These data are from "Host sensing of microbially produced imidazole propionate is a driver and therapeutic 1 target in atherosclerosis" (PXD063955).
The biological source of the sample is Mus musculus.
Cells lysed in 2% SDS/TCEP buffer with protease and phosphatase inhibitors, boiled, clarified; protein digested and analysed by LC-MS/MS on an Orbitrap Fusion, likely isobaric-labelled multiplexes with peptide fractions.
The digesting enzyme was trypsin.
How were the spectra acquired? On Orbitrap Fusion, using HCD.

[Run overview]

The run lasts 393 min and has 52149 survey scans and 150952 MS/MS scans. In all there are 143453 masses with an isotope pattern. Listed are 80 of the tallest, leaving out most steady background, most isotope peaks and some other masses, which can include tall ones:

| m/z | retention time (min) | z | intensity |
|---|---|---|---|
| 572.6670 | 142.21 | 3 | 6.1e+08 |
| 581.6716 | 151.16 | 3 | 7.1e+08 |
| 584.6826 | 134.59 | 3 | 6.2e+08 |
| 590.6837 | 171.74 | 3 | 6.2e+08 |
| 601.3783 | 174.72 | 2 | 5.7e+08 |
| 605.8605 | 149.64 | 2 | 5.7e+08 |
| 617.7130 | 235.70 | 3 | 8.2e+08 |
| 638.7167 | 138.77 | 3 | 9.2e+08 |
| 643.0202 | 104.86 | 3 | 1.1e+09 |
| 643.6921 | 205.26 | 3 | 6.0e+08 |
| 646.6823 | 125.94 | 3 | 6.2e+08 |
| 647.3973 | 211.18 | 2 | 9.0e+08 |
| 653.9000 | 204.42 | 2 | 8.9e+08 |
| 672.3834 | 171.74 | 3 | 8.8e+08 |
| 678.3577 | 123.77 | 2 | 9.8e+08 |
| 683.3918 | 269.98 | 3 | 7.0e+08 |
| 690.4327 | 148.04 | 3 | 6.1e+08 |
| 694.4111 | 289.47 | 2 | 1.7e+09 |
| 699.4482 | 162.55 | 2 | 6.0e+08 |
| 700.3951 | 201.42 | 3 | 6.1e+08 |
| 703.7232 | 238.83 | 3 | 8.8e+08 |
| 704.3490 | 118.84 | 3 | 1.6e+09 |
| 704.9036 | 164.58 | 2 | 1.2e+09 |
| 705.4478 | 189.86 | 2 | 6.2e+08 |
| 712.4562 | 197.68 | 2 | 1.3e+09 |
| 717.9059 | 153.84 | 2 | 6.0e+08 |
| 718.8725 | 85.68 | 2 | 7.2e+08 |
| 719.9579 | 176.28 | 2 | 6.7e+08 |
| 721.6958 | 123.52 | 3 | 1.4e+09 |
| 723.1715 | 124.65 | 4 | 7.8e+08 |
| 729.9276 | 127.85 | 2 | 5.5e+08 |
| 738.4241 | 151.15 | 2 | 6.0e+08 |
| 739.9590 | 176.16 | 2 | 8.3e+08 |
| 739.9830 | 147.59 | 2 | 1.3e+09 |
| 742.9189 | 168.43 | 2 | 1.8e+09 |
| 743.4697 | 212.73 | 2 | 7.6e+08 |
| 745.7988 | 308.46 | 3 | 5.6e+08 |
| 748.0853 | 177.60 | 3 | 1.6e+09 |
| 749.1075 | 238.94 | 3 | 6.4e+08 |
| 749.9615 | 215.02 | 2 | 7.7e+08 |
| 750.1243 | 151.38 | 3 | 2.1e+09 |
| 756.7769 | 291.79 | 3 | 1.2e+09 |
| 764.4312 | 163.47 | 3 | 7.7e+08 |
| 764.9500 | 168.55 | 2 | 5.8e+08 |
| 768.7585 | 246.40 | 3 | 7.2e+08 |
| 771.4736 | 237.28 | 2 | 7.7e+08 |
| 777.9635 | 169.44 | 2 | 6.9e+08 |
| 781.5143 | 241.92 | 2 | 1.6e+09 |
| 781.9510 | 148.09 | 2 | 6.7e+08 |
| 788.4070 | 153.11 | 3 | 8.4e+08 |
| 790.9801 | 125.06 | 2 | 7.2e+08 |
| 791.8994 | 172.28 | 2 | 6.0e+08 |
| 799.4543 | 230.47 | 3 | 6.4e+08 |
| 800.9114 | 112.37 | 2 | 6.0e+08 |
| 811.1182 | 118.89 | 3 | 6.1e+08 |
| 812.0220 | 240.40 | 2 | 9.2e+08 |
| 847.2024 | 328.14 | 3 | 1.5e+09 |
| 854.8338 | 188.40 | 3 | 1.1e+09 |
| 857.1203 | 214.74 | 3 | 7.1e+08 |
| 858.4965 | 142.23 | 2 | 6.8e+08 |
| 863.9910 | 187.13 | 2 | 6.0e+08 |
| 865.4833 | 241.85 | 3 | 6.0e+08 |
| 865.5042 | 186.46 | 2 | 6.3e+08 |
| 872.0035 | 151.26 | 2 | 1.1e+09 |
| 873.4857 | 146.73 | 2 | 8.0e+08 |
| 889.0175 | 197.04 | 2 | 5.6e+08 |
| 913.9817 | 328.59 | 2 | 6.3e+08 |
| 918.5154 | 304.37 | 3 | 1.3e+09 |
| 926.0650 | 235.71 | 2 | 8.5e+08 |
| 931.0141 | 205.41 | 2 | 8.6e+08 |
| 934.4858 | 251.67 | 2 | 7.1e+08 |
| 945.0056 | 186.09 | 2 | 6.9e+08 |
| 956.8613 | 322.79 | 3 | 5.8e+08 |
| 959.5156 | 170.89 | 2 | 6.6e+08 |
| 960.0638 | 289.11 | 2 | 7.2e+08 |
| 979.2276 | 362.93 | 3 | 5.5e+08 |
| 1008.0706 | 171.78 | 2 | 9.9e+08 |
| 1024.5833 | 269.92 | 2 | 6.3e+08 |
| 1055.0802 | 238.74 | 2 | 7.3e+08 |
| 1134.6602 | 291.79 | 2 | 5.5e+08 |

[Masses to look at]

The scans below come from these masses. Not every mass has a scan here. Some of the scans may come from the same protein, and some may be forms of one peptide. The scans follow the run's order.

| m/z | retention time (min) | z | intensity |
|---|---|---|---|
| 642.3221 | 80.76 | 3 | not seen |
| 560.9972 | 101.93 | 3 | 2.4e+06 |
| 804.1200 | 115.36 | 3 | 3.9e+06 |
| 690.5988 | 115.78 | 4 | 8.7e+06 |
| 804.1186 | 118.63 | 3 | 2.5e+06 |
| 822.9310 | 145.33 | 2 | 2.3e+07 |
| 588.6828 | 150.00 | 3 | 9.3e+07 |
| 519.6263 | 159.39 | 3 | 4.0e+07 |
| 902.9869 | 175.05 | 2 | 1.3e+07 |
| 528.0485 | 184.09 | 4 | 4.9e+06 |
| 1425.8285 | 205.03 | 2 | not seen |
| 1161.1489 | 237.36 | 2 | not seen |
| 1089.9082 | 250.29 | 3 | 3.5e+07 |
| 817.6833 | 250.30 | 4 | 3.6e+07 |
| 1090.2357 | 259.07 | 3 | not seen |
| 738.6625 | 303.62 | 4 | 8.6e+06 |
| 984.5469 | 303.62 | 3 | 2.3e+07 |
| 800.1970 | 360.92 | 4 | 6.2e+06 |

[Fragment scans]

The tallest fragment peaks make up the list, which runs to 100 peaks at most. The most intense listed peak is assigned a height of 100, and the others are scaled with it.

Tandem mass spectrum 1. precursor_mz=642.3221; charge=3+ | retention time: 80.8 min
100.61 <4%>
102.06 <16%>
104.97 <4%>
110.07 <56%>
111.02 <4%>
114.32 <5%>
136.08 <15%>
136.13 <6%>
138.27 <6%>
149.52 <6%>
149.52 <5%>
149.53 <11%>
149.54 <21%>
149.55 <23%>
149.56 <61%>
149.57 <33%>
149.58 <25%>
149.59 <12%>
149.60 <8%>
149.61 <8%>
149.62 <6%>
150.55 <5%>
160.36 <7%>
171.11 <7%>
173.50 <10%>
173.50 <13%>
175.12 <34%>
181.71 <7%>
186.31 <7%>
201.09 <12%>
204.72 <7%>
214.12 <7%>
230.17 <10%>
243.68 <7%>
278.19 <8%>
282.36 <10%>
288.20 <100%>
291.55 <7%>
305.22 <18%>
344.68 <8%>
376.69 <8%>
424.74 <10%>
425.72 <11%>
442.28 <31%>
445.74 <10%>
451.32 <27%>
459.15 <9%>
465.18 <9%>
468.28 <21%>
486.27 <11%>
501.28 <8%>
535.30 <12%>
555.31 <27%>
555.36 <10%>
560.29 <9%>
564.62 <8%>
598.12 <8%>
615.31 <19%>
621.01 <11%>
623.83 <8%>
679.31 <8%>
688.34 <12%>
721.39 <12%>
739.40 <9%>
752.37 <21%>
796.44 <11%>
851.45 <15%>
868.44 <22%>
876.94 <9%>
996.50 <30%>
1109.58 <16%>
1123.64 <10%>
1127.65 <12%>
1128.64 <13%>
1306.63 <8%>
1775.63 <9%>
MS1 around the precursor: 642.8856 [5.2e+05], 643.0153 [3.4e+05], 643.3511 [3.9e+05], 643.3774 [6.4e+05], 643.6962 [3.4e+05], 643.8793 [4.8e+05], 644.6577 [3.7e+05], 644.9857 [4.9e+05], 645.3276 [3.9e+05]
Peptide candidates:
#1 [+304.2071]-YSPSEAGLHEM[+15.9949]DIR (0.99)
Protein: Filamin-A (Flna, Q8BTM8)
Peaks accounted for: y2 = 288.20, immonium H = 110.07, y1 = 175.12, b7 = 996.50, b2 = 555.31, b5 = 868.44, y6-CH4SO = 752.37, b1 = 468.28, y5-CH4SO = 615.31, cleaved tag = 305.22, immonium E = 102.06, b8 = 1109.58, immonium Y = 136.08, b10 2+ = 688.34, b4-H2O = 721.39, y4-CH4SO = 486.27, b4 = 739.40, y5 = 679.31, b9 2+ = 623.83

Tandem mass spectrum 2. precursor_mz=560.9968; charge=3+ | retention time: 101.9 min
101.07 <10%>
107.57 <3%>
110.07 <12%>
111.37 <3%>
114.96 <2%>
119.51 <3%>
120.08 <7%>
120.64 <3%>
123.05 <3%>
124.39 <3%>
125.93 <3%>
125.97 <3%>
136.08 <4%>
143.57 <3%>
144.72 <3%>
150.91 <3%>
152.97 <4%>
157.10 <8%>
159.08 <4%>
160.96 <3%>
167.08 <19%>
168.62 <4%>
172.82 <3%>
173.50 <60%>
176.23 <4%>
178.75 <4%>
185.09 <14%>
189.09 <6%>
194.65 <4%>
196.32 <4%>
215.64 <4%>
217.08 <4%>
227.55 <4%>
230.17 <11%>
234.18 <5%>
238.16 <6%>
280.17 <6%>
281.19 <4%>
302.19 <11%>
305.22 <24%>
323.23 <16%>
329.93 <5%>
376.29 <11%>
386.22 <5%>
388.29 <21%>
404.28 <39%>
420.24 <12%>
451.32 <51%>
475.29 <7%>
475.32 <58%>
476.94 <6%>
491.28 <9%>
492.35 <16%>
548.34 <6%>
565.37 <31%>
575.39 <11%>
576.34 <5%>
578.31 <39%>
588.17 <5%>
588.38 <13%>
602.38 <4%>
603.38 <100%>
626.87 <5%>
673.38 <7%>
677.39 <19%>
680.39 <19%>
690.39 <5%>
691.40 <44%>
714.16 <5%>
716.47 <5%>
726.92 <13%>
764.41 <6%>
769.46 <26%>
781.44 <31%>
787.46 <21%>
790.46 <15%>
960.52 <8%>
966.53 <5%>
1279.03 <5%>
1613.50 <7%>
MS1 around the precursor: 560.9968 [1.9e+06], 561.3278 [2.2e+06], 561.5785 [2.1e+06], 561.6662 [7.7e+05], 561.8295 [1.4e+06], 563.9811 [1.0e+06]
Peptide candidates:
#1 [+304.2071]-VAQPSITDNK[+304.2071] (0.99)
Protein: Filamin-A (Flna, Q8BTM8)
Peaks accounted for: b3 = 603.38, b2 = 475.32, y1 = 451.32, b1 = 404.28, y2 = 565.37, y4 = 781.44, b5-H2O = 769.46, cleaved tag = 305.22, b5 = 787.46, internal PS-H2O = 167.08, y3 = 680.39, internal PS = 185.09, a1 = 376.29, a3 = 575.39, immonium Q = 101.07, y6 2+ = 491.28, internal PS-CO = 157.10, y4-NH3 = 764.41, internal TD-CO = 189.09, y2-NH3 = 548.34, internal TD = 217.08

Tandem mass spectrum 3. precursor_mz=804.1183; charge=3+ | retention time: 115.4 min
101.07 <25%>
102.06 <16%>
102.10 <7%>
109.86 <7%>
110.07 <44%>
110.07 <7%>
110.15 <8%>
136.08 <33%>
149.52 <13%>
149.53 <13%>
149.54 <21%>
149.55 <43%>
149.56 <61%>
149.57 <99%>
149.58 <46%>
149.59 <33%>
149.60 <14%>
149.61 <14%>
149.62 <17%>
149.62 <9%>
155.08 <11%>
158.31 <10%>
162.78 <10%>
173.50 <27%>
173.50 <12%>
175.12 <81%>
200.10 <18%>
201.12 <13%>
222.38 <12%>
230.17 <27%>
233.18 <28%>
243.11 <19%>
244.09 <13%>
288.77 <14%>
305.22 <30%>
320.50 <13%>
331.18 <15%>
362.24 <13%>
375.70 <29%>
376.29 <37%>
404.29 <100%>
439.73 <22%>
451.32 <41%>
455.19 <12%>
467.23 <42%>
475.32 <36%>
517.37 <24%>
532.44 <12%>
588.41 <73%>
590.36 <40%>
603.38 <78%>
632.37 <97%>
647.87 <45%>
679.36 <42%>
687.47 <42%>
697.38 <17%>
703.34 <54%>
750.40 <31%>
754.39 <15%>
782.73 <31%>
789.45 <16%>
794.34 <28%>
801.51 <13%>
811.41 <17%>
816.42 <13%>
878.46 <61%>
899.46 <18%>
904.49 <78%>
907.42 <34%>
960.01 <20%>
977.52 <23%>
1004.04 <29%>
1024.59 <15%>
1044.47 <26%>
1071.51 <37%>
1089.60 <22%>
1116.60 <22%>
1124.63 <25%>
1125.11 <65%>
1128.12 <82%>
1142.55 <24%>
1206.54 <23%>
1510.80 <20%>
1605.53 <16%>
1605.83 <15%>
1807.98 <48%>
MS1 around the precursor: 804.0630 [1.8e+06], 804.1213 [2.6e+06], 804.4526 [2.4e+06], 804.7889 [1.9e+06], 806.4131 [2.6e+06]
Relative to scan 2, this peptide measures about 729.36 Da heavier. The peaks in common include scan 2's b1, b2 and b3. Shifted by that mass: that scan's y4 to 1510.80 (y11 here).
Peptide candidates:
#1 [+304.2071]-VAQPSITDN[+0.9840]K[+304.2071]DGTVTVR (0.99)
Protein: Filamin-A (Flna, Q8BTM8)
Peaks accounted for: b1 = 404.29, y6 = 632.37, y1 = 175.12, b3 = 603.38, y14 2+ = 904.49, y14 = 1807.98, y9 2+ = 647.87, y8 2+ = 590.36, a1 = 376.29, b2 = 475.32, cleaved tag = 305.22, y16 2+ = 1004.04, immonium Q = 101.07, y11 = 1510.80

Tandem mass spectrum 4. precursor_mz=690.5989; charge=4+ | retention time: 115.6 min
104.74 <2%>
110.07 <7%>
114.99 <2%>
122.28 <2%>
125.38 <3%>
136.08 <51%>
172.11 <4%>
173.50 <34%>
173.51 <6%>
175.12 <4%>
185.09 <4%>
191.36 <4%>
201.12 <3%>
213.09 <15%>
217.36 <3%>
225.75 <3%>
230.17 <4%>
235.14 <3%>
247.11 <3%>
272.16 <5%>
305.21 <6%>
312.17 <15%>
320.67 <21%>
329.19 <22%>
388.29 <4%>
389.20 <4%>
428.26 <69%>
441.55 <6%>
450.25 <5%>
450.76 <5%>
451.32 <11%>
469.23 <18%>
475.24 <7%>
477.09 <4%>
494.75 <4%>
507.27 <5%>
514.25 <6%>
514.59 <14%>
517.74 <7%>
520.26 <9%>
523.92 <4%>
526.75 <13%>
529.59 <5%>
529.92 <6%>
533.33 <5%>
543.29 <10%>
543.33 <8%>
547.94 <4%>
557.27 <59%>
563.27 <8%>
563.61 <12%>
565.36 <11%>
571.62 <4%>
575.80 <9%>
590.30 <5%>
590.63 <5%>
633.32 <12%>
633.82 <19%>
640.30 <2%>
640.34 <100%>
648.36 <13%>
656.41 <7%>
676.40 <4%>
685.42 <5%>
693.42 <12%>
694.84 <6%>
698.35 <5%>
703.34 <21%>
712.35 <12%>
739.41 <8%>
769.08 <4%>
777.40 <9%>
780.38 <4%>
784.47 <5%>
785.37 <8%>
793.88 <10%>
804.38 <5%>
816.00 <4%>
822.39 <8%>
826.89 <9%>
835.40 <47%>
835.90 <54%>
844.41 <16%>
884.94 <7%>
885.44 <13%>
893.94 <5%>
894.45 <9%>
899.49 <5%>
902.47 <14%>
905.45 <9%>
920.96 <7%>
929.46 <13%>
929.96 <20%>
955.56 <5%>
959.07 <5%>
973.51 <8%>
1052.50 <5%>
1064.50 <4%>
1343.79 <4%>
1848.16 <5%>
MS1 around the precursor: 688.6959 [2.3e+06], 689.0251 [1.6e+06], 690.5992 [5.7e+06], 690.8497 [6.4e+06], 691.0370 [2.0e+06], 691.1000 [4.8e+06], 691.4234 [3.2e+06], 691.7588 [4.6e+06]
Peptide candidates:
#1 [+304.2071]-THIQDNHDGTYTVAYVPDVPGR (0.99)
Protein: Filamin-A (Flna, Q8BTM8)
Peaks accounted for: y6 = 640.34, y4 = 428.26, b12-H2O 2+ 13C = 835.90, immonium Y = 136.08, b12-H2O 2+ = 835.40, y3 = 329.19, y6 2+ = 320.67, b10-H2O 2+ = 703.34, b14 2+ 13C = 929.96, b12 2+ = 844.41, internal PD = 213.09, y3-NH3 = 312.17, y8 = 902.47, b14 2+ = 929.46, y19 4+ = 526.75, b13-H2O 2+ 13C = 885.44, b8 2+ = 633.32, b10 2+ = 712.35, b12 3+ 13C = 563.61, y5 = 543.29, b11 2+ = 793.88, b7 2+ = 575.80, b13 2+ 13C = 894.45, y7 = 739.41, b2 = 543.33, y9 = 973.51, b12 3+ = 563.27, y21 3+ = 785.37, b10 3+ = 475.24, immonium H = 110.07, b3 = 656.41, b13-H2O 2+ = 884.94, b11 3+ 13C = 529.92, cleaved tag = 305.21, b9 3+ = 441.55, b5 = 899.49, b5 2+ = 450.25, b2 2+ = 272.16, b4 = 784.47, y19 2+ = 1052.50, b11 3+ = 529.59, b6 2+ = 507.27, b13 2+ = 893.94, internal PD-CO = 185.09, y1 = 175.12, internal TV = 201.12

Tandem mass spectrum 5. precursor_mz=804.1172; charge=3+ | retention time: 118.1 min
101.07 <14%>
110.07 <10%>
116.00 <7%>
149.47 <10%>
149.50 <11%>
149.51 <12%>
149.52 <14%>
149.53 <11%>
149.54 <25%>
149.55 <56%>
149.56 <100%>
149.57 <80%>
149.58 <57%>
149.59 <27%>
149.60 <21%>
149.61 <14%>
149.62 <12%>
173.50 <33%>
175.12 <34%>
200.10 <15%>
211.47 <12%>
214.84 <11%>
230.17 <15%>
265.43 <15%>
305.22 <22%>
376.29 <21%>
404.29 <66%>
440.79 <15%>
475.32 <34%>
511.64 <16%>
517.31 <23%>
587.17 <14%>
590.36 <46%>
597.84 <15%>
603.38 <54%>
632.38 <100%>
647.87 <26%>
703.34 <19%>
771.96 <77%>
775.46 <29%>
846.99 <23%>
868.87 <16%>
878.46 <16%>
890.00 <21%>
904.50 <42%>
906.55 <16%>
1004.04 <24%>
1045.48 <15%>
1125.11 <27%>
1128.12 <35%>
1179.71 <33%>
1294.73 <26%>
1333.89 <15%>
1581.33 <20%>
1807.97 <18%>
The same precursor as scan 3, but 3 min later. The peaks in common include scan 3's b3, y1, y6, y8 2+, y9 2+, y14, y14 2+ and y16 2+.
Peptide candidates:
#1 [+304.2071]-VAQPSITDN[+0.9840]K[+304.2071]DGTVTVR (0.85)
#2 other (0.15)
Protein: Filamin-A (Flna, Q8BTM8)
Peaks accounted for: y6 = 632.38, b1 = 404.29, b3 = 603.38, y8 2+ = 590.36, y14 2+ = 904.50, y1 = 175.12, b2 = 475.32, y8 = 1179.71, y9 2+ = 647.87, y9 = 1294.73, y16 2+ = 1004.04, cleaved tag = 305.22, a1 = 376.29, b11 2+ = 890.00, y14 = 1807.97, immonium Q = 101.07

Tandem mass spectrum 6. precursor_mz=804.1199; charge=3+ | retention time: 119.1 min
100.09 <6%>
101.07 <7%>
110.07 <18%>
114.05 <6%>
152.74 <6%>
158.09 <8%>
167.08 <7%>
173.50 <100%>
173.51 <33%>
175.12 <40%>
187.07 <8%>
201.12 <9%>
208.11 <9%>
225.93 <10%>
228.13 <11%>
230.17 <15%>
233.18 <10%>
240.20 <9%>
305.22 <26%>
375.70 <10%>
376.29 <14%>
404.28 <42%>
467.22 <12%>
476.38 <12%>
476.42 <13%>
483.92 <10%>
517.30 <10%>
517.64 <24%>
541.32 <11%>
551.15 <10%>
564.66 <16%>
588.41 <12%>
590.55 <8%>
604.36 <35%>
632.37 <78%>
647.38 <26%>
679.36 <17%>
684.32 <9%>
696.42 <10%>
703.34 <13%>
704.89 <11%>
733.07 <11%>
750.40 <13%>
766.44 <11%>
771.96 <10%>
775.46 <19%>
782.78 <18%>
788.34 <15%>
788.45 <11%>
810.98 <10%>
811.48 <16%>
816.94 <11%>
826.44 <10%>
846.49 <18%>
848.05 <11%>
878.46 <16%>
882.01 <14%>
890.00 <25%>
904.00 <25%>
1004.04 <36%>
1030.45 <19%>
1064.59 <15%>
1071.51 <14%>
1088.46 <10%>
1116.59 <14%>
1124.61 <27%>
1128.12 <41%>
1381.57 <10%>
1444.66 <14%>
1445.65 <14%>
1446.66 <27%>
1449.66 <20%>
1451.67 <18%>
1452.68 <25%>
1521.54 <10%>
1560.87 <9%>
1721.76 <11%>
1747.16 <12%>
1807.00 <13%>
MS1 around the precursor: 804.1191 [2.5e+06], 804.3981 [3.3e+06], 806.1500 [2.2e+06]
The same precursor as scan 3, but 4 min later. A modification may sit on another residue here, which would move the fragments between the two sites. Shared peaks include scan 3's b1, y1, y6 and y16 2+.
Peptide candidates:
#1 [+304.2071]-VAQ[+0.9840]PSITDNK[+304.2071]DGTVTVR (0.85)
#2 other (0.15)
Protein: Filamin-A (Flna, Q8BTM8)
Peaks accounted for: y6 = 632.37, b1 = 404.28, y1 = 175.12, y16 2+ = 1004.04, b3 = 604.36, cleaved tag = 305.22, y9 2+ = 647.38, y14 2+ = 904.00, b11 2+ = 890.00, a1 = 376.29, y14 = 1807.00, b5 = 788.45, y10 2+ = 704.89, y1-NH3 = 158.09

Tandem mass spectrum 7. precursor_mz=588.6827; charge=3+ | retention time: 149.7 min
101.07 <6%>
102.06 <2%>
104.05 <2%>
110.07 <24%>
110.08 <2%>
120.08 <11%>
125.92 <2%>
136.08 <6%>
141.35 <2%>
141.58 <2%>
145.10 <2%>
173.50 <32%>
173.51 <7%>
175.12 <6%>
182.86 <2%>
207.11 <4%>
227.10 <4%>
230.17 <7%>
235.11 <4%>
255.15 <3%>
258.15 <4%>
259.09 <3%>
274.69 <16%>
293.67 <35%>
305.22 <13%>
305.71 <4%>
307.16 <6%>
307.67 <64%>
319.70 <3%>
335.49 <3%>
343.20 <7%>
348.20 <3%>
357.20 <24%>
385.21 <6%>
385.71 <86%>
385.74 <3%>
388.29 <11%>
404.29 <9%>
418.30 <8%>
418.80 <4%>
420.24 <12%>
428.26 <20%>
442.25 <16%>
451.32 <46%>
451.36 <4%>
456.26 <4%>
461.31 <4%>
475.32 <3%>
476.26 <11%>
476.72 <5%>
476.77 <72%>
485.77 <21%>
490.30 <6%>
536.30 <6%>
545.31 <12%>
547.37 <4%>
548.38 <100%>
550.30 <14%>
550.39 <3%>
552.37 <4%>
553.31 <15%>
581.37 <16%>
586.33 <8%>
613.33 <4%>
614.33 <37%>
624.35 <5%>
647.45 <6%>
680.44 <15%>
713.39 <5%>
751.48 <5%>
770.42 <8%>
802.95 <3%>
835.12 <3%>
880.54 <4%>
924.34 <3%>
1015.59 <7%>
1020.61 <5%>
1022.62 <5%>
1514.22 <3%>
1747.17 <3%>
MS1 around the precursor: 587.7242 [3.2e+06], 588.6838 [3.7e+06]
Peptide candidates:
#1 [+304.2071]-N[+0.9840]GHVGISFVPK[+304.2071] (0.99)
Protein: Filamin-A (Flna, Q8BTM8)
Peaks accounted for: y2 = 548.38, b5 2+ = 385.71, b7-H2O 2+ = 476.77, b3 2+ = 307.67, y1 = 451.32, b3 = 614.33, immonium H = 110.07, b4 2+ = 357.20, b7 2+ = 485.77, y2 2+ = 274.69, b6 2+ = 442.25, b8-H2O 2+ = 550.30, cleaved tag = 305.22, b1 = 420.24, immonium F = 120.08, b5 = 770.42, a3 = 586.33, y3 = 647.45, b4 = 713.39, internal SF-CO = 207.11, internal GIS = 258.15, internal SF = 235.11, b4-H2O 2+ = 348.20

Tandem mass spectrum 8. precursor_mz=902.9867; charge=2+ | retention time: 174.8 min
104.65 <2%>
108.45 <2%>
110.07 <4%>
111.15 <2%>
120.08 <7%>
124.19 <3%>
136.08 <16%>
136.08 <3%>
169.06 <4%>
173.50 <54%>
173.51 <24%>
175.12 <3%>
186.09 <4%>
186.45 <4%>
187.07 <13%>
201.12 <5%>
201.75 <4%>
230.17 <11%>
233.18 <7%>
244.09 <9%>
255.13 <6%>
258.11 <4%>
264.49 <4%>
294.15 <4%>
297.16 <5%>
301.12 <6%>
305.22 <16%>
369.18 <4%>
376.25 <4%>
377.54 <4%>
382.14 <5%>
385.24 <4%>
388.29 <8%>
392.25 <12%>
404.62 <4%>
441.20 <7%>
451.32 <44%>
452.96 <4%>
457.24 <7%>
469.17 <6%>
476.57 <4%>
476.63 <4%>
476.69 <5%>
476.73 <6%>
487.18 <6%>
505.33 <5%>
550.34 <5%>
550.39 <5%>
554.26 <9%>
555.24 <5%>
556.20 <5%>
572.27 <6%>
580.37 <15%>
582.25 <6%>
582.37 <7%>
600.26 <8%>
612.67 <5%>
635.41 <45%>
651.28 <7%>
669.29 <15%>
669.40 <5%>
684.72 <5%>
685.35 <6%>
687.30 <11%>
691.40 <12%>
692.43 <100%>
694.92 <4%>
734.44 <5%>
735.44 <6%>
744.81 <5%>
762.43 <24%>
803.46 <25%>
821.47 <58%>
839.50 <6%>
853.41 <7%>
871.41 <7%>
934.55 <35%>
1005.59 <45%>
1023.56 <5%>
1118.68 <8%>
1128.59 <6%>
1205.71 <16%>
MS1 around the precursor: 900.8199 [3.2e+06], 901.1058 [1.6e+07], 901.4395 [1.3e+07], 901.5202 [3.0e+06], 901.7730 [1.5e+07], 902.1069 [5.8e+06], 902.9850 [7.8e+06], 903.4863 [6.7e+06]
Peptide candidates:
#1 DAGEGGLSLAIEGPSK[+304.2071] (0.99)
Protein: Filamin-A (Flna, Q8BTM8)
Peaks accounted for: y4 = 692.43, y5 = 821.47, y7 = 1005.59, y3 = 635.41, y1 = 451.32, y6 = 934.55, y5-H2O = 803.46, cleaved tag = 305.22, y9 = 1205.71, b8-H2O = 669.29, b2 = 187.07, b8 = 687.30, b3 = 244.09, y8 = 1118.68, b7 = 600.26, b10-H2O = 853.41, b10 = 871.41, b6 = 487.18, b6-H2O = 469.17, internal GEGG = 301.12, a7 = 572.27, b7-H2O = 582.25, internal LS = 201.12, internal AGE = 258.11, internal LSLA = 385.24, b2-H2O = 169.06

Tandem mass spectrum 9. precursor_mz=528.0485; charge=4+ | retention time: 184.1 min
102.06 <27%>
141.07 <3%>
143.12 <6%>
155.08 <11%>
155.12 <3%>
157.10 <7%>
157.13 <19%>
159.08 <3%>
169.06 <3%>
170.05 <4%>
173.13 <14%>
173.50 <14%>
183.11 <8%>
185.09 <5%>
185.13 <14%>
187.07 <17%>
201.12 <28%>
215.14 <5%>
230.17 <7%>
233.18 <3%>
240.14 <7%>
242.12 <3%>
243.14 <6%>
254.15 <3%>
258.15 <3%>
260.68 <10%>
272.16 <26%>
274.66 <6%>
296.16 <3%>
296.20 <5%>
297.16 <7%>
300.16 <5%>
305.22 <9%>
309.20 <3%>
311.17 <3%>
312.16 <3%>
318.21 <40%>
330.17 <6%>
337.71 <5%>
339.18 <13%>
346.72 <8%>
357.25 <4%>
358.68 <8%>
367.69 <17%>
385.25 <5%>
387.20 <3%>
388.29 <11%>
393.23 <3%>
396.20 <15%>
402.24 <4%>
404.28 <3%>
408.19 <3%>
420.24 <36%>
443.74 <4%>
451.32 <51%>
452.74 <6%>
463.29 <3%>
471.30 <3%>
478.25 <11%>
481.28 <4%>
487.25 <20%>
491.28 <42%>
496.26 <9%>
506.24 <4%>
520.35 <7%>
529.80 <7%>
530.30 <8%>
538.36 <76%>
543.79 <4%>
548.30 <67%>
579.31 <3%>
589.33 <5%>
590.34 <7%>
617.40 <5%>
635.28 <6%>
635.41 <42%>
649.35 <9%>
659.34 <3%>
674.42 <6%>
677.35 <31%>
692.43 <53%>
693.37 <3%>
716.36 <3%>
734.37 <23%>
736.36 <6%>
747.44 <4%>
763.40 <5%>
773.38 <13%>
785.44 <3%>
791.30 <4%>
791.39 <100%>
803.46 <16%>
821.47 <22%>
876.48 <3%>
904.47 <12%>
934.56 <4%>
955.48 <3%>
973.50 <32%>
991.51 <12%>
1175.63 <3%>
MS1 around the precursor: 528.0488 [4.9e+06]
Compared with scan 8, the neutral mass is about 304.21 Da heavier. Shared peaks include scan 8's y1, y3, y4, y5 and y6. Moved by the same mass: that scan's b2 to 491.28, b3 to 548.30, b6 to 791.39, b7 to 904.47, b8 to 991.51.
Peptide candidates:
#1 [+304.2071]-DAGEGGLSLAIEGPSK[+304.2071] (0.99)
Protein: Filamin-A (Flna, Q8BTM8)
Peaks accounted for: b6 = 791.39, y2 = 538.36, b3 = 548.30, y4 = 692.43, y1 = 451.32, y3 = 635.41, b2 = 491.28, y3 2+ = 318.21, b1 = 420.24, b8-H2O = 973.50, b4 = 677.35, internal LS = 201.12, immonium E = 102.06, internal SLA = 272.16, b5 = 734.37, y5 = 821.47, internal LA-CO = 157.13, internal GE = 187.07, y5-H2O = 803.46, internal LS-CO = 173.13, internal LA = 185.13, b6-H2O = 773.38, b7 = 904.47, b8 = 991.51, internal GP = 155.08, y2-H2O 2+ = 260.68, cleaved tag = 305.22, a4 = 649.35, internal LS-H2O = 183.11, y4 2+ = 346.72, b3-H2O = 530.30, internal GLS-H2O = 240.14, y2-H2O = 520.35, internal PS-CO = 157.10, internal IE = 243.14, y4-H2O = 674.42, y3-H2O = 617.40, internal LSLA = 385.25, internal IE-CO = 215.14, internal PS = 185.09, a6 = 763.40, y4-H2O 2+ = 337.71, internal IEG = 300.16, y5-H2O 2+ = 402.24, y6 = 934.56, internal SLA-H2O = 254.15, b10 = 1175.63, a7 = 876.48, internal GE-CO = 159.08, a2 = 463.29, internal GE-H2O = 169.06, internal GLS = 258.15, b5-H2O = 716.36, y3-H2O 2+ = 309.20, b4-H2O = 659.34, internal GPS = 242.12

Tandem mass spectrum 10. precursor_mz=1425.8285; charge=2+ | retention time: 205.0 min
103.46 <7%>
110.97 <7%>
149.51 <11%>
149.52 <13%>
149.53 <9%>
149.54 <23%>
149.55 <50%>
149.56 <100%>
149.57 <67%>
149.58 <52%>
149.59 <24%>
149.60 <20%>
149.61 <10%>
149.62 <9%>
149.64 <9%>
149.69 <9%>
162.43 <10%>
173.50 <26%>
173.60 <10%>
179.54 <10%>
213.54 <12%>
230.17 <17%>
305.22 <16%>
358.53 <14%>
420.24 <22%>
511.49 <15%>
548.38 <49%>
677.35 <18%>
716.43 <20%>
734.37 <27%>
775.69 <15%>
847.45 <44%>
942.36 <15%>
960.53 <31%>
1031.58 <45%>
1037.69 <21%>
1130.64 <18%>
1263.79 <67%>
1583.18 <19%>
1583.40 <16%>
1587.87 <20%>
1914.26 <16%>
Peptide candidates:
#1 [+304.2071]-DAGEGLLAVQITDPEGK[+304.2071]PK[+304.2071] (0.99)
Protein: Filamin-A (Flna, Q8BTM8)
Peaks accounted for: y6 = 1263.79, y2 = 548.38, b8 = 1031.58, b6 = 847.45, b7 = 960.53, b5 = 734.37, b1 = 420.24, y4 = 1037.69, b13 = 1587.87, internal PEGK[+304.2071] = 716.43, b9 = 1130.64, b4 = 677.35, cleaved tag = 305.22

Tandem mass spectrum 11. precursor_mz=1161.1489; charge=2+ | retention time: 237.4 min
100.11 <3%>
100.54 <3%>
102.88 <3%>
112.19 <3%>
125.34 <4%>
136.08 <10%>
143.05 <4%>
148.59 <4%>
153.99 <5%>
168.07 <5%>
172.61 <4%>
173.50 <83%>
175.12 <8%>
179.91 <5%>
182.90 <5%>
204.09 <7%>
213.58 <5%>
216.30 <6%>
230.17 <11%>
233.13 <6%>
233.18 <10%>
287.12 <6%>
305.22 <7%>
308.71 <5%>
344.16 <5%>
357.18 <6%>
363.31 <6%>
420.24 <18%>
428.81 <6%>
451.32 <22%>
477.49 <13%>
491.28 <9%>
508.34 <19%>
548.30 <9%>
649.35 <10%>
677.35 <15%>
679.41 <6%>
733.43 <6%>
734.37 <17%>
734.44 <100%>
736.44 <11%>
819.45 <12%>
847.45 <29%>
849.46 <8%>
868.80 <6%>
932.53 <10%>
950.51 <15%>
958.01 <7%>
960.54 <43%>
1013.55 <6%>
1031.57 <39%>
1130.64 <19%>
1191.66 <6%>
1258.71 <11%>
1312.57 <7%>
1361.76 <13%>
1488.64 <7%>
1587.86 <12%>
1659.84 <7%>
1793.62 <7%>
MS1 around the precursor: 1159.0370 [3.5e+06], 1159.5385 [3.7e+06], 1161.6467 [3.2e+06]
Relative to scan 10, the neutral mass is about 529.36 Da lighter. Recurring here: that scan's b1, b4, b5, b6, b7, b8, b9 and b13. Moved by the same mass: scan 10's y4 to 508.34 (y2 here), y6 to 734.44 (y4 here).
Peptide candidates:
#1 [+304.2071]-DAGEGLLAVQITDPEGK[+304.2071] (0.99)
Protein: Filamin-A (Flna, Q8BTM8)
Peaks accounted for: y4 = 734.44, b7 = 960.54, b8 = 1031.57, b6 = 847.45, y1 = 451.32, b9 = 1130.64, y2 = 508.34, b1 = 420.24, b5 = 734.37, b4 = 677.35, y6 = 950.51, y10 = 1361.76, a6 = 819.45, b13 = 1587.86, b10 = 1258.71, b2 = 491.28, b3 = 548.30, y5 = 849.46, cleaved tag = 305.22, internal GEGL = 357.18, y8 = 1191.66

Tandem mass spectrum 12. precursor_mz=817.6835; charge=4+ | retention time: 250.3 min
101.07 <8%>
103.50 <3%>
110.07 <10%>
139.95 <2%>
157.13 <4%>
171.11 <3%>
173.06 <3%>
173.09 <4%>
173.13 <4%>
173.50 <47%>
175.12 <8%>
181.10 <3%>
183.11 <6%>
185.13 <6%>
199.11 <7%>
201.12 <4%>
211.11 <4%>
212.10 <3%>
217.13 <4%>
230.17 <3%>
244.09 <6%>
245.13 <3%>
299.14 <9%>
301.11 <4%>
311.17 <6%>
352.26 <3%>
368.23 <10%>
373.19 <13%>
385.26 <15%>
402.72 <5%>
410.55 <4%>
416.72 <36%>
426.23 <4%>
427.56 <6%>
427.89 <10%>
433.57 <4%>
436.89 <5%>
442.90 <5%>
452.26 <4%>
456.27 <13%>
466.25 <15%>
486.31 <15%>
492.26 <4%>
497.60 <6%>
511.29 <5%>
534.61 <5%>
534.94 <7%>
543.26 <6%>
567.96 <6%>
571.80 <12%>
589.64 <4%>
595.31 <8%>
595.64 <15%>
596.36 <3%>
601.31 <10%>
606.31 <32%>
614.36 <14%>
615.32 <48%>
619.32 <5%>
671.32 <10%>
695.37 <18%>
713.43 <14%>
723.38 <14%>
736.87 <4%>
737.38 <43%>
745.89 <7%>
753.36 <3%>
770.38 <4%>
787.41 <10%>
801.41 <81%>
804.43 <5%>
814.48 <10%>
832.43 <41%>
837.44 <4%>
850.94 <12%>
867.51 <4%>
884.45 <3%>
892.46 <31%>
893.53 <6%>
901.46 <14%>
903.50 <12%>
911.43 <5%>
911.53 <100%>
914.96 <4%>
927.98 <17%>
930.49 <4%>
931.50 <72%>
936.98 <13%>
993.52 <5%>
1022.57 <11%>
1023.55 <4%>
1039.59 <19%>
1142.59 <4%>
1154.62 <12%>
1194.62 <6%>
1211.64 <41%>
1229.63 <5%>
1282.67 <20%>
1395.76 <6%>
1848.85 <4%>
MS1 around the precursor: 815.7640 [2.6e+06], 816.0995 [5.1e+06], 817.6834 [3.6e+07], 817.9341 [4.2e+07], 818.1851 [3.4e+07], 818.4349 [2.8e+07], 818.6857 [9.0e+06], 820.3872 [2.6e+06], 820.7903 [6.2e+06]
Peptide candidates:
#1 [+304.2071]-FGGEHVPNSPFQVTALAGDQPTVQTPLR (0.99)
Protein: Filamin-A (Flna, Q8BTM8)
Peaks accounted for: y8 = 911.53, b12 2+ = 801.41, b6 = 931.50, b9 2+ = 615.32, b11 2+ = 737.38, b5 = 832.43, y11 = 1211.64, b5 2+ = 416.72, b14-H2O 2+ = 892.46, y12 = 1282.67, y9 = 1039.59, b4 = 695.37, b15-H2O 2+ = 927.98, b6 2+ = 466.25, y4 = 486.31, y3 = 385.26, b14 2+ = 901.46, y6 = 713.43, y5 = 614.36, y8 2+ = 456.27, internal PFQ = 373.19, b15 2+ = 936.98, a6 = 903.50, y10 = 1154.62, b8 2+ = 571.80, b13 2+ = 850.94, y9-NH3 = 1022.57, internal PNSPFQ = 671.32, immonium H = 110.07, y3-NH3 = 368.23, y7 = 814.48, internal PNS = 299.14, y1 = 175.12, immonium Q = 101.07, internal PT = 199.11, y13 = 1395.76, internal VPN = 311.17, internal VT-H2O = 183.11, internal PNSPF = 543.26, y8-H2O = 893.53, y11-NH3 = 1194.62, internal DQ = 244.09, internal AL = 185.13, b16 2+ = 993.52, y9-H2O 2+ = 511.29, a5 = 804.43, b9 = 1229.63, internal AL-CO = 157.13, internal VT-CO = 173.13, internal GDQ = 301.11, internal PF-CO = 217.13, internal VT = 201.12, b8 = 1142.59, internal TA = 173.09, internal QPTV = 426.23, y5-H2O = 596.36, internal PN = 212.10, internal PT-CO = 171.11, internal PF = 245.13, internal GD = 173.06, internal PT-H2O = 181.10

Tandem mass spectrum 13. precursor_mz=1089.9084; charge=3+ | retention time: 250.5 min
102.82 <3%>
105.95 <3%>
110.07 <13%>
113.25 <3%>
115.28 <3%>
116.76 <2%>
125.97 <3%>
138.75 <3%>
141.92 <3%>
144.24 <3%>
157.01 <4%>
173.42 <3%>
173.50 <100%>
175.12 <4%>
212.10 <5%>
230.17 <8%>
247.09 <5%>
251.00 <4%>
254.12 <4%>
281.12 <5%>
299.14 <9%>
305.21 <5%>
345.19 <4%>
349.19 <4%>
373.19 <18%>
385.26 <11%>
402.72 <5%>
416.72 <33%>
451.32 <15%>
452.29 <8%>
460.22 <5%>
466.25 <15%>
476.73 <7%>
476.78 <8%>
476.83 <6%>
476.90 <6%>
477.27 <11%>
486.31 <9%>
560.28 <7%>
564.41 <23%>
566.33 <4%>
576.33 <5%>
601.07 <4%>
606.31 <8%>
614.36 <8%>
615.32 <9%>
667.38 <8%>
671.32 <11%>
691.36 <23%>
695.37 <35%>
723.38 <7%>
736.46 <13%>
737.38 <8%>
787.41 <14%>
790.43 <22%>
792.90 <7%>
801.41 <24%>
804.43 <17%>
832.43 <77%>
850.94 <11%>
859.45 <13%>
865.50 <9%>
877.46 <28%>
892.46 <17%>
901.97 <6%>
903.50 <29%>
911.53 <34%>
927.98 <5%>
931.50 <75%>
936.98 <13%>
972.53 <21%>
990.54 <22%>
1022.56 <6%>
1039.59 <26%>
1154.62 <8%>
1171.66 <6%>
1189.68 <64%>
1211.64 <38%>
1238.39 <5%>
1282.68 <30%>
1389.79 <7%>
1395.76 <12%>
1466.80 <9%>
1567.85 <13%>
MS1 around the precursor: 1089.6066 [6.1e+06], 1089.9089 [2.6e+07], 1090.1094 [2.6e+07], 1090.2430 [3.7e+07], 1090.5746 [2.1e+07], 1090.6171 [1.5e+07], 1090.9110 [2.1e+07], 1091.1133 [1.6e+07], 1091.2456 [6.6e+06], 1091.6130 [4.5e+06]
The same neutral mass as scan 12, in a different charge state and at about the same time. Recurring here: scan 12's y4, y5, y8, y9, y10, y11, y12 and y13.
Peptide candidates:
#1 [+304.2071]-FGGEHVPNSPFQVTALAGDQPTVQTPLR (0.99)
Protein: Filamin-A (Flna, Q8BTM8)
Peaks accounted for: b5 = 832.43, b6 = 931.50, y11 = 1211.64, b4 = 695.37, y8 = 911.53, b5 2+ = 416.72, y12 = 1282.68, a6 = 903.50, y9 = 1039.59, b12 2+ = 801.41, internal PFQ = 373.19, b14-H2O 2+ = 892.46, a5 = 804.43, b6 2+ = 466.25, y15 = 1567.85, immonium H = 110.07, b15 2+ = 936.98, y13 = 1395.76, internal PNSPFQ = 671.32, b13 2+ = 850.94, y3 = 385.26, b9 2+ = 615.32, internal PNS = 299.14, y4 = 486.31, y14 = 1466.80, a4 = 667.38, b11 2+ = 737.38, b1 = 452.29, y5 = 614.36, y10 = 1154.62, b12-NH3 2+ = 792.90, y9-NH3 = 1022.56, internal PNS-H2O = 281.12, b15-H2O 2+ = 927.98, cleaved tag = 305.21, internal PN = 212.10, internal SPFQ = 460.22, y1 = 175.12, b3 = 566.33
Likely also present: [+304.2071]-GDVDVSIPNIEGDLK[+304.2071], charge 2, m/z 1090.11; its peaks: y1 = 451.32, b2 = 477.27, y2 = 564.41, b3 = 576.33, b4 = 691.36, y4 = 736.46, b5 = 790.43, y5 = 865.50, b6 = 877.46, b7 = 990.54, y8 = 1189.68, y10 = 1389.79

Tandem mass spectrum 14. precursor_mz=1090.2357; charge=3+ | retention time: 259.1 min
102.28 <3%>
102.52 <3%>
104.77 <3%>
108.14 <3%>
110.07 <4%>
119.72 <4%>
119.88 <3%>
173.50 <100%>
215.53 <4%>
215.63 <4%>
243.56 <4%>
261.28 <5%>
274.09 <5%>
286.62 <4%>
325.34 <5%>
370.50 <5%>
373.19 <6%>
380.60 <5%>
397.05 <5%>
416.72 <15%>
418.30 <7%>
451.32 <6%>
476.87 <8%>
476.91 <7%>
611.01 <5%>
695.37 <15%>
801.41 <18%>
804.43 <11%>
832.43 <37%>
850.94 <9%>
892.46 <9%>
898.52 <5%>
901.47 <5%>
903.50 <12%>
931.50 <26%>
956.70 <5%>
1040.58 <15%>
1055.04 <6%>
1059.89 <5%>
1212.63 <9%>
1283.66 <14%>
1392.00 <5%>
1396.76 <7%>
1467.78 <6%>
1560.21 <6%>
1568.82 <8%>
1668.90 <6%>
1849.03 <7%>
Peptide candidates:
#1 [+304.2071]-FGGEHVPNSPFQVTALAGDQPTVQ[+0.9840]TPLR (0.40)
#2 [+304.2071]-FGGEHVPNSPFQVTALAGDQ[+0.9840]PTVQTPLR (0.40)
#3 other (0.20)
Protein: Filamin-A (Flna, Q8BTM8)
Peaks accounted for, assuming the first: b5 = 832.43, b6 = 931.50, b12 2+ = 801.41, y9 = 1040.58, b5 2+ = 416.72, b4 = 695.37, y12 = 1283.66, a6 = 903.50, a5 = 804.43, y11 = 1212.63, b13 2+ = 850.94, b14-H2O 2+ = 892.46, y15 = 1568.82, y13 = 1396.76, internal PFQ = 373.19, y14 = 1467.78, b14 2+ = 901.47, immonium H = 110.07

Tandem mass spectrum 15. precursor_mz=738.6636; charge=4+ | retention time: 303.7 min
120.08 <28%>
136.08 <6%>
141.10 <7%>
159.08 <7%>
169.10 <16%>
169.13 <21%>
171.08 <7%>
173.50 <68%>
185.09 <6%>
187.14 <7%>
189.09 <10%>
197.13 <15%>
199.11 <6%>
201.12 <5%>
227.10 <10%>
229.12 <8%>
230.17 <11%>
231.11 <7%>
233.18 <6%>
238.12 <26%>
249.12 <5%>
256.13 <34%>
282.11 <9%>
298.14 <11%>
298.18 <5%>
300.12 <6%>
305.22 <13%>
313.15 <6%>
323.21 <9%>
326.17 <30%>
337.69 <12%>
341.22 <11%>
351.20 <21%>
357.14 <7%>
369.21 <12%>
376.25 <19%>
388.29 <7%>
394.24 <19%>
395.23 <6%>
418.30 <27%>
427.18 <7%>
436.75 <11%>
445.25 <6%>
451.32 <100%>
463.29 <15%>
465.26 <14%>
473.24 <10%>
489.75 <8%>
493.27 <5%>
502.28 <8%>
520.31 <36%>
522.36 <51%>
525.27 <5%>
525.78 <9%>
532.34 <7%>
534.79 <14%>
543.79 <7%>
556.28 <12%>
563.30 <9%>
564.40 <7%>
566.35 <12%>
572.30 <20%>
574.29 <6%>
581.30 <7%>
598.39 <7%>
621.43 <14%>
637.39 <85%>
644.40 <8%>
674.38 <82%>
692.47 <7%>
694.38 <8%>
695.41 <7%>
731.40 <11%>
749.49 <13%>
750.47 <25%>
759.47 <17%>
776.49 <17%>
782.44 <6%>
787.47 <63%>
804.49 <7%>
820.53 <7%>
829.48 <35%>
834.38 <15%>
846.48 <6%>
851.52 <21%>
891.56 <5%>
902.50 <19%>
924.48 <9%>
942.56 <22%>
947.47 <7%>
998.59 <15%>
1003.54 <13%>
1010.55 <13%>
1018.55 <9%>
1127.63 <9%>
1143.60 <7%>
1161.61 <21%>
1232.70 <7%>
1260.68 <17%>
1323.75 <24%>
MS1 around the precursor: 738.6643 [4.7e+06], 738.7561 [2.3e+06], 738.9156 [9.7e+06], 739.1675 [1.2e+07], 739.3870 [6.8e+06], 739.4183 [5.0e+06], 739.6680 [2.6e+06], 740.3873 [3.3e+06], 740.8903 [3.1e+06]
Peptide candidates:
#1 [+304.2071]-ASGPGLN[+0.9840]TTGVPASLPVEFTIDAK[+304.2071] (0.99)
Protein: Filamin-A (Flna, Q8BTM8)
Peaks accounted for: y1 = 451.32, y3 = 637.39, b5 = 674.38, b6 = 787.47, y2 = 522.36, b3 = 520.31, internal PAS = 256.13, internal PVE = 326.17, immonium F = 120.08, internal PAS-H2O = 238.12, y4 = 750.47, y9 = 1323.75, b10 = 1161.61, y5 = 851.52, internal VP-CO = 169.13, b1 = 376.25, b7 = 902.50, a6 = 759.47, b11 = 1260.68, internal PA = 169.10, b2 = 463.29, y6 = 998.59, internal VP = 197.13, b8 = 1003.54, cleaved tag = 305.22, internal PASL = 369.21, internal PVEF = 473.24, y7 = 1127.63, internal LN[+0.9840] = 229.12, internal PA-CO = 141.10, internal TG = 159.08, internal FT-H2O = 231.11, b10-H2O = 1143.60, internal PVEFT = 574.29, y13 2+ = 846.48, internal FT = 249.12, internal SL = 201.12, internal SLP = 298.18

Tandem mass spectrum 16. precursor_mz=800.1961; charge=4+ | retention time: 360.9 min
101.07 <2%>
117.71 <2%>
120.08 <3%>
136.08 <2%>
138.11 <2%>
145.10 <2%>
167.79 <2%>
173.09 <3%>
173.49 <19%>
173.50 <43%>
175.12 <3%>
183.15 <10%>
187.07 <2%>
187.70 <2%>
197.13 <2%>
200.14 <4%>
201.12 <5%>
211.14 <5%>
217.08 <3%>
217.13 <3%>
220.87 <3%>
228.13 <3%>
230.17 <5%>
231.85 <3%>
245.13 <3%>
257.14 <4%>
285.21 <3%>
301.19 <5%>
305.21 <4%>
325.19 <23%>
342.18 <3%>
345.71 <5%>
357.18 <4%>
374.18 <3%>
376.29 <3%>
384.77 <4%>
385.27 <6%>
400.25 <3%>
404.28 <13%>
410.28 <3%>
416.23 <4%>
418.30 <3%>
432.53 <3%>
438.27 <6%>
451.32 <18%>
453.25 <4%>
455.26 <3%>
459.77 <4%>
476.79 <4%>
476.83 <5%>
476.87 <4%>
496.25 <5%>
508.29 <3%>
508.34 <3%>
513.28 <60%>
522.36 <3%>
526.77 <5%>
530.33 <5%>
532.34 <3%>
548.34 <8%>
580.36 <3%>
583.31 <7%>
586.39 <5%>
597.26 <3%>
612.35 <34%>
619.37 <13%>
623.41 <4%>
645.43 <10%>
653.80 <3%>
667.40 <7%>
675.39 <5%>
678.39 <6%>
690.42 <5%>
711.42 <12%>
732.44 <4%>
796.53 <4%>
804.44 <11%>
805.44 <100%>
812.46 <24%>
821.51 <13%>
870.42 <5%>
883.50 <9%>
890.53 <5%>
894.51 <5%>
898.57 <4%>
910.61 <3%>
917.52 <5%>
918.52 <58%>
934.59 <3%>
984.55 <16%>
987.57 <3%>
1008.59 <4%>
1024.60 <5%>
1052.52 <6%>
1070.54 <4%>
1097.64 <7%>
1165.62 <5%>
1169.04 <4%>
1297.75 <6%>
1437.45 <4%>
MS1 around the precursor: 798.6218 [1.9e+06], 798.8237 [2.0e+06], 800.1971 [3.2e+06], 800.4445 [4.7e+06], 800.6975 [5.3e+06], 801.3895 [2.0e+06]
Peptide candidates:
#1 [+304.2071]-VGSAADIPINISETDLSLLTATVVPPSGR (0.99)
Protein: Filamin-A (Flna, Q8BTM8)
Peaks accounted for: b6 = 805.44, y5 = 513.28, b7 = 918.52, y6 = 612.35, y8 = 812.46, internal PIN = 325.19, y10 = 984.55, b4 = 619.37, b1 = 404.28, y7 = 711.42, internal IP-CO = 183.15, y9 = 883.50, b3 = 548.34, y11 = 1097.64, y13 = 1297.75, internal IPIN = 438.27, internal IS = 201.12, internal IP = 211.14, b5 = 690.42, y5-NH3 = 496.25, a7 = 890.53, b3-H2O = 530.33, internal IN-CO = 200.14, y4 = 416.23, cleaved tag = 305.21, y5 2+ = 257.14, a1 = 376.29, y1 = 175.12, internal SE = 217.08, internal IN = 228.13, internal TA = 173.09, internal TA-CO = 145.10, internal AD = 187.07, internal VP = 197.13

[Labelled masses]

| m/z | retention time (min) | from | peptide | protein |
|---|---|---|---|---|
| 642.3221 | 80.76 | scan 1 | [+304.2071]-YSPSEAGLHEM[+15.9949]DIR | Flna |
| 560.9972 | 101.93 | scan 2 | [+304.2071]-VAQPSITDNK[+304.2071] | Flna |
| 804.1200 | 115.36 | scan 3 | [+304.2071]-VAQPSITDN[+0.9840]K[+304.2071]DGTVTVR | Flna |
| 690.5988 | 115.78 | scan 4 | [+304.2071]-THIQDNHDGTYTVAYVPDVPGR | Flna |
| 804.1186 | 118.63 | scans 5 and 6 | [+304.2071]-VAQ[+0.9840]PSITDNK[+304.2071]DGTVTVR | Flna |
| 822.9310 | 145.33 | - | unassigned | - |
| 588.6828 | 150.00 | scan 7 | [+304.2071]-N[+0.9840]GHVGISFVPK[+304.2071] | Flna |
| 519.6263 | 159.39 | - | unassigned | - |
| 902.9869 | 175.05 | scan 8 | DAGEGGLSLAIEGPSK[+304.2071] | Flna |
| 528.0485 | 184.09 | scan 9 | [+304.2071]-DAGEGGLSLAIEGPSK[+304.2071] | Flna |
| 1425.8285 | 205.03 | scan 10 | [+304.2071]-DAGEGLLAVQITDPEGK[+304.2071]PK[+304.2071] | Flna |
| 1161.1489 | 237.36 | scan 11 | [+304.2071]-DAGEGLLAVQITDPEGK[+304.2071] | Flna |
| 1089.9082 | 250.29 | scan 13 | [+304.2071]-FGGEHVPNSPFQVTALAGDQPTVQTPLR | Flna |
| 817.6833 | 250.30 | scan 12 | [+304.2071]-FGGEHVPNSPFQVTALAGDQPTVQTPLR | Flna |
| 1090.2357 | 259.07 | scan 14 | [+304.2071]-FGGEHVPNSPFQVTALAGDQPTVQ[+0.9840]TPLR (site uncertain) | Flna |
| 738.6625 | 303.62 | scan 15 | [+304.2071]-ASGPGLN[+0.9840]TTGVPASLPVEFTIDAK[+304.2071] | Flna |
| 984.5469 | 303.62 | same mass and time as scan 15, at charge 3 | [+304.2071]-ASGPGLN[+0.9840]TTGVPASLPVEFTIDAK[+304.2071] | Flna |
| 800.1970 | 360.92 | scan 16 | [+304.2071]-VGSAADIPINISETDLSLLTATVVPPSGR | Flna |

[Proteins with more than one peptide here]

- Scans 1, 2, 3, 4, 5, 6, 7, 8, 9, 10, 11, 12, 13, 14, 15 and 16: 11 peptides of Filamin-A (Flna, Q8BTM8). These scans cover residues 1550-1592, 1594-1615, 1726-1753, 1815-1845, 1892-1907, 1965-1993 and 2004-2014 of its 2647 residues.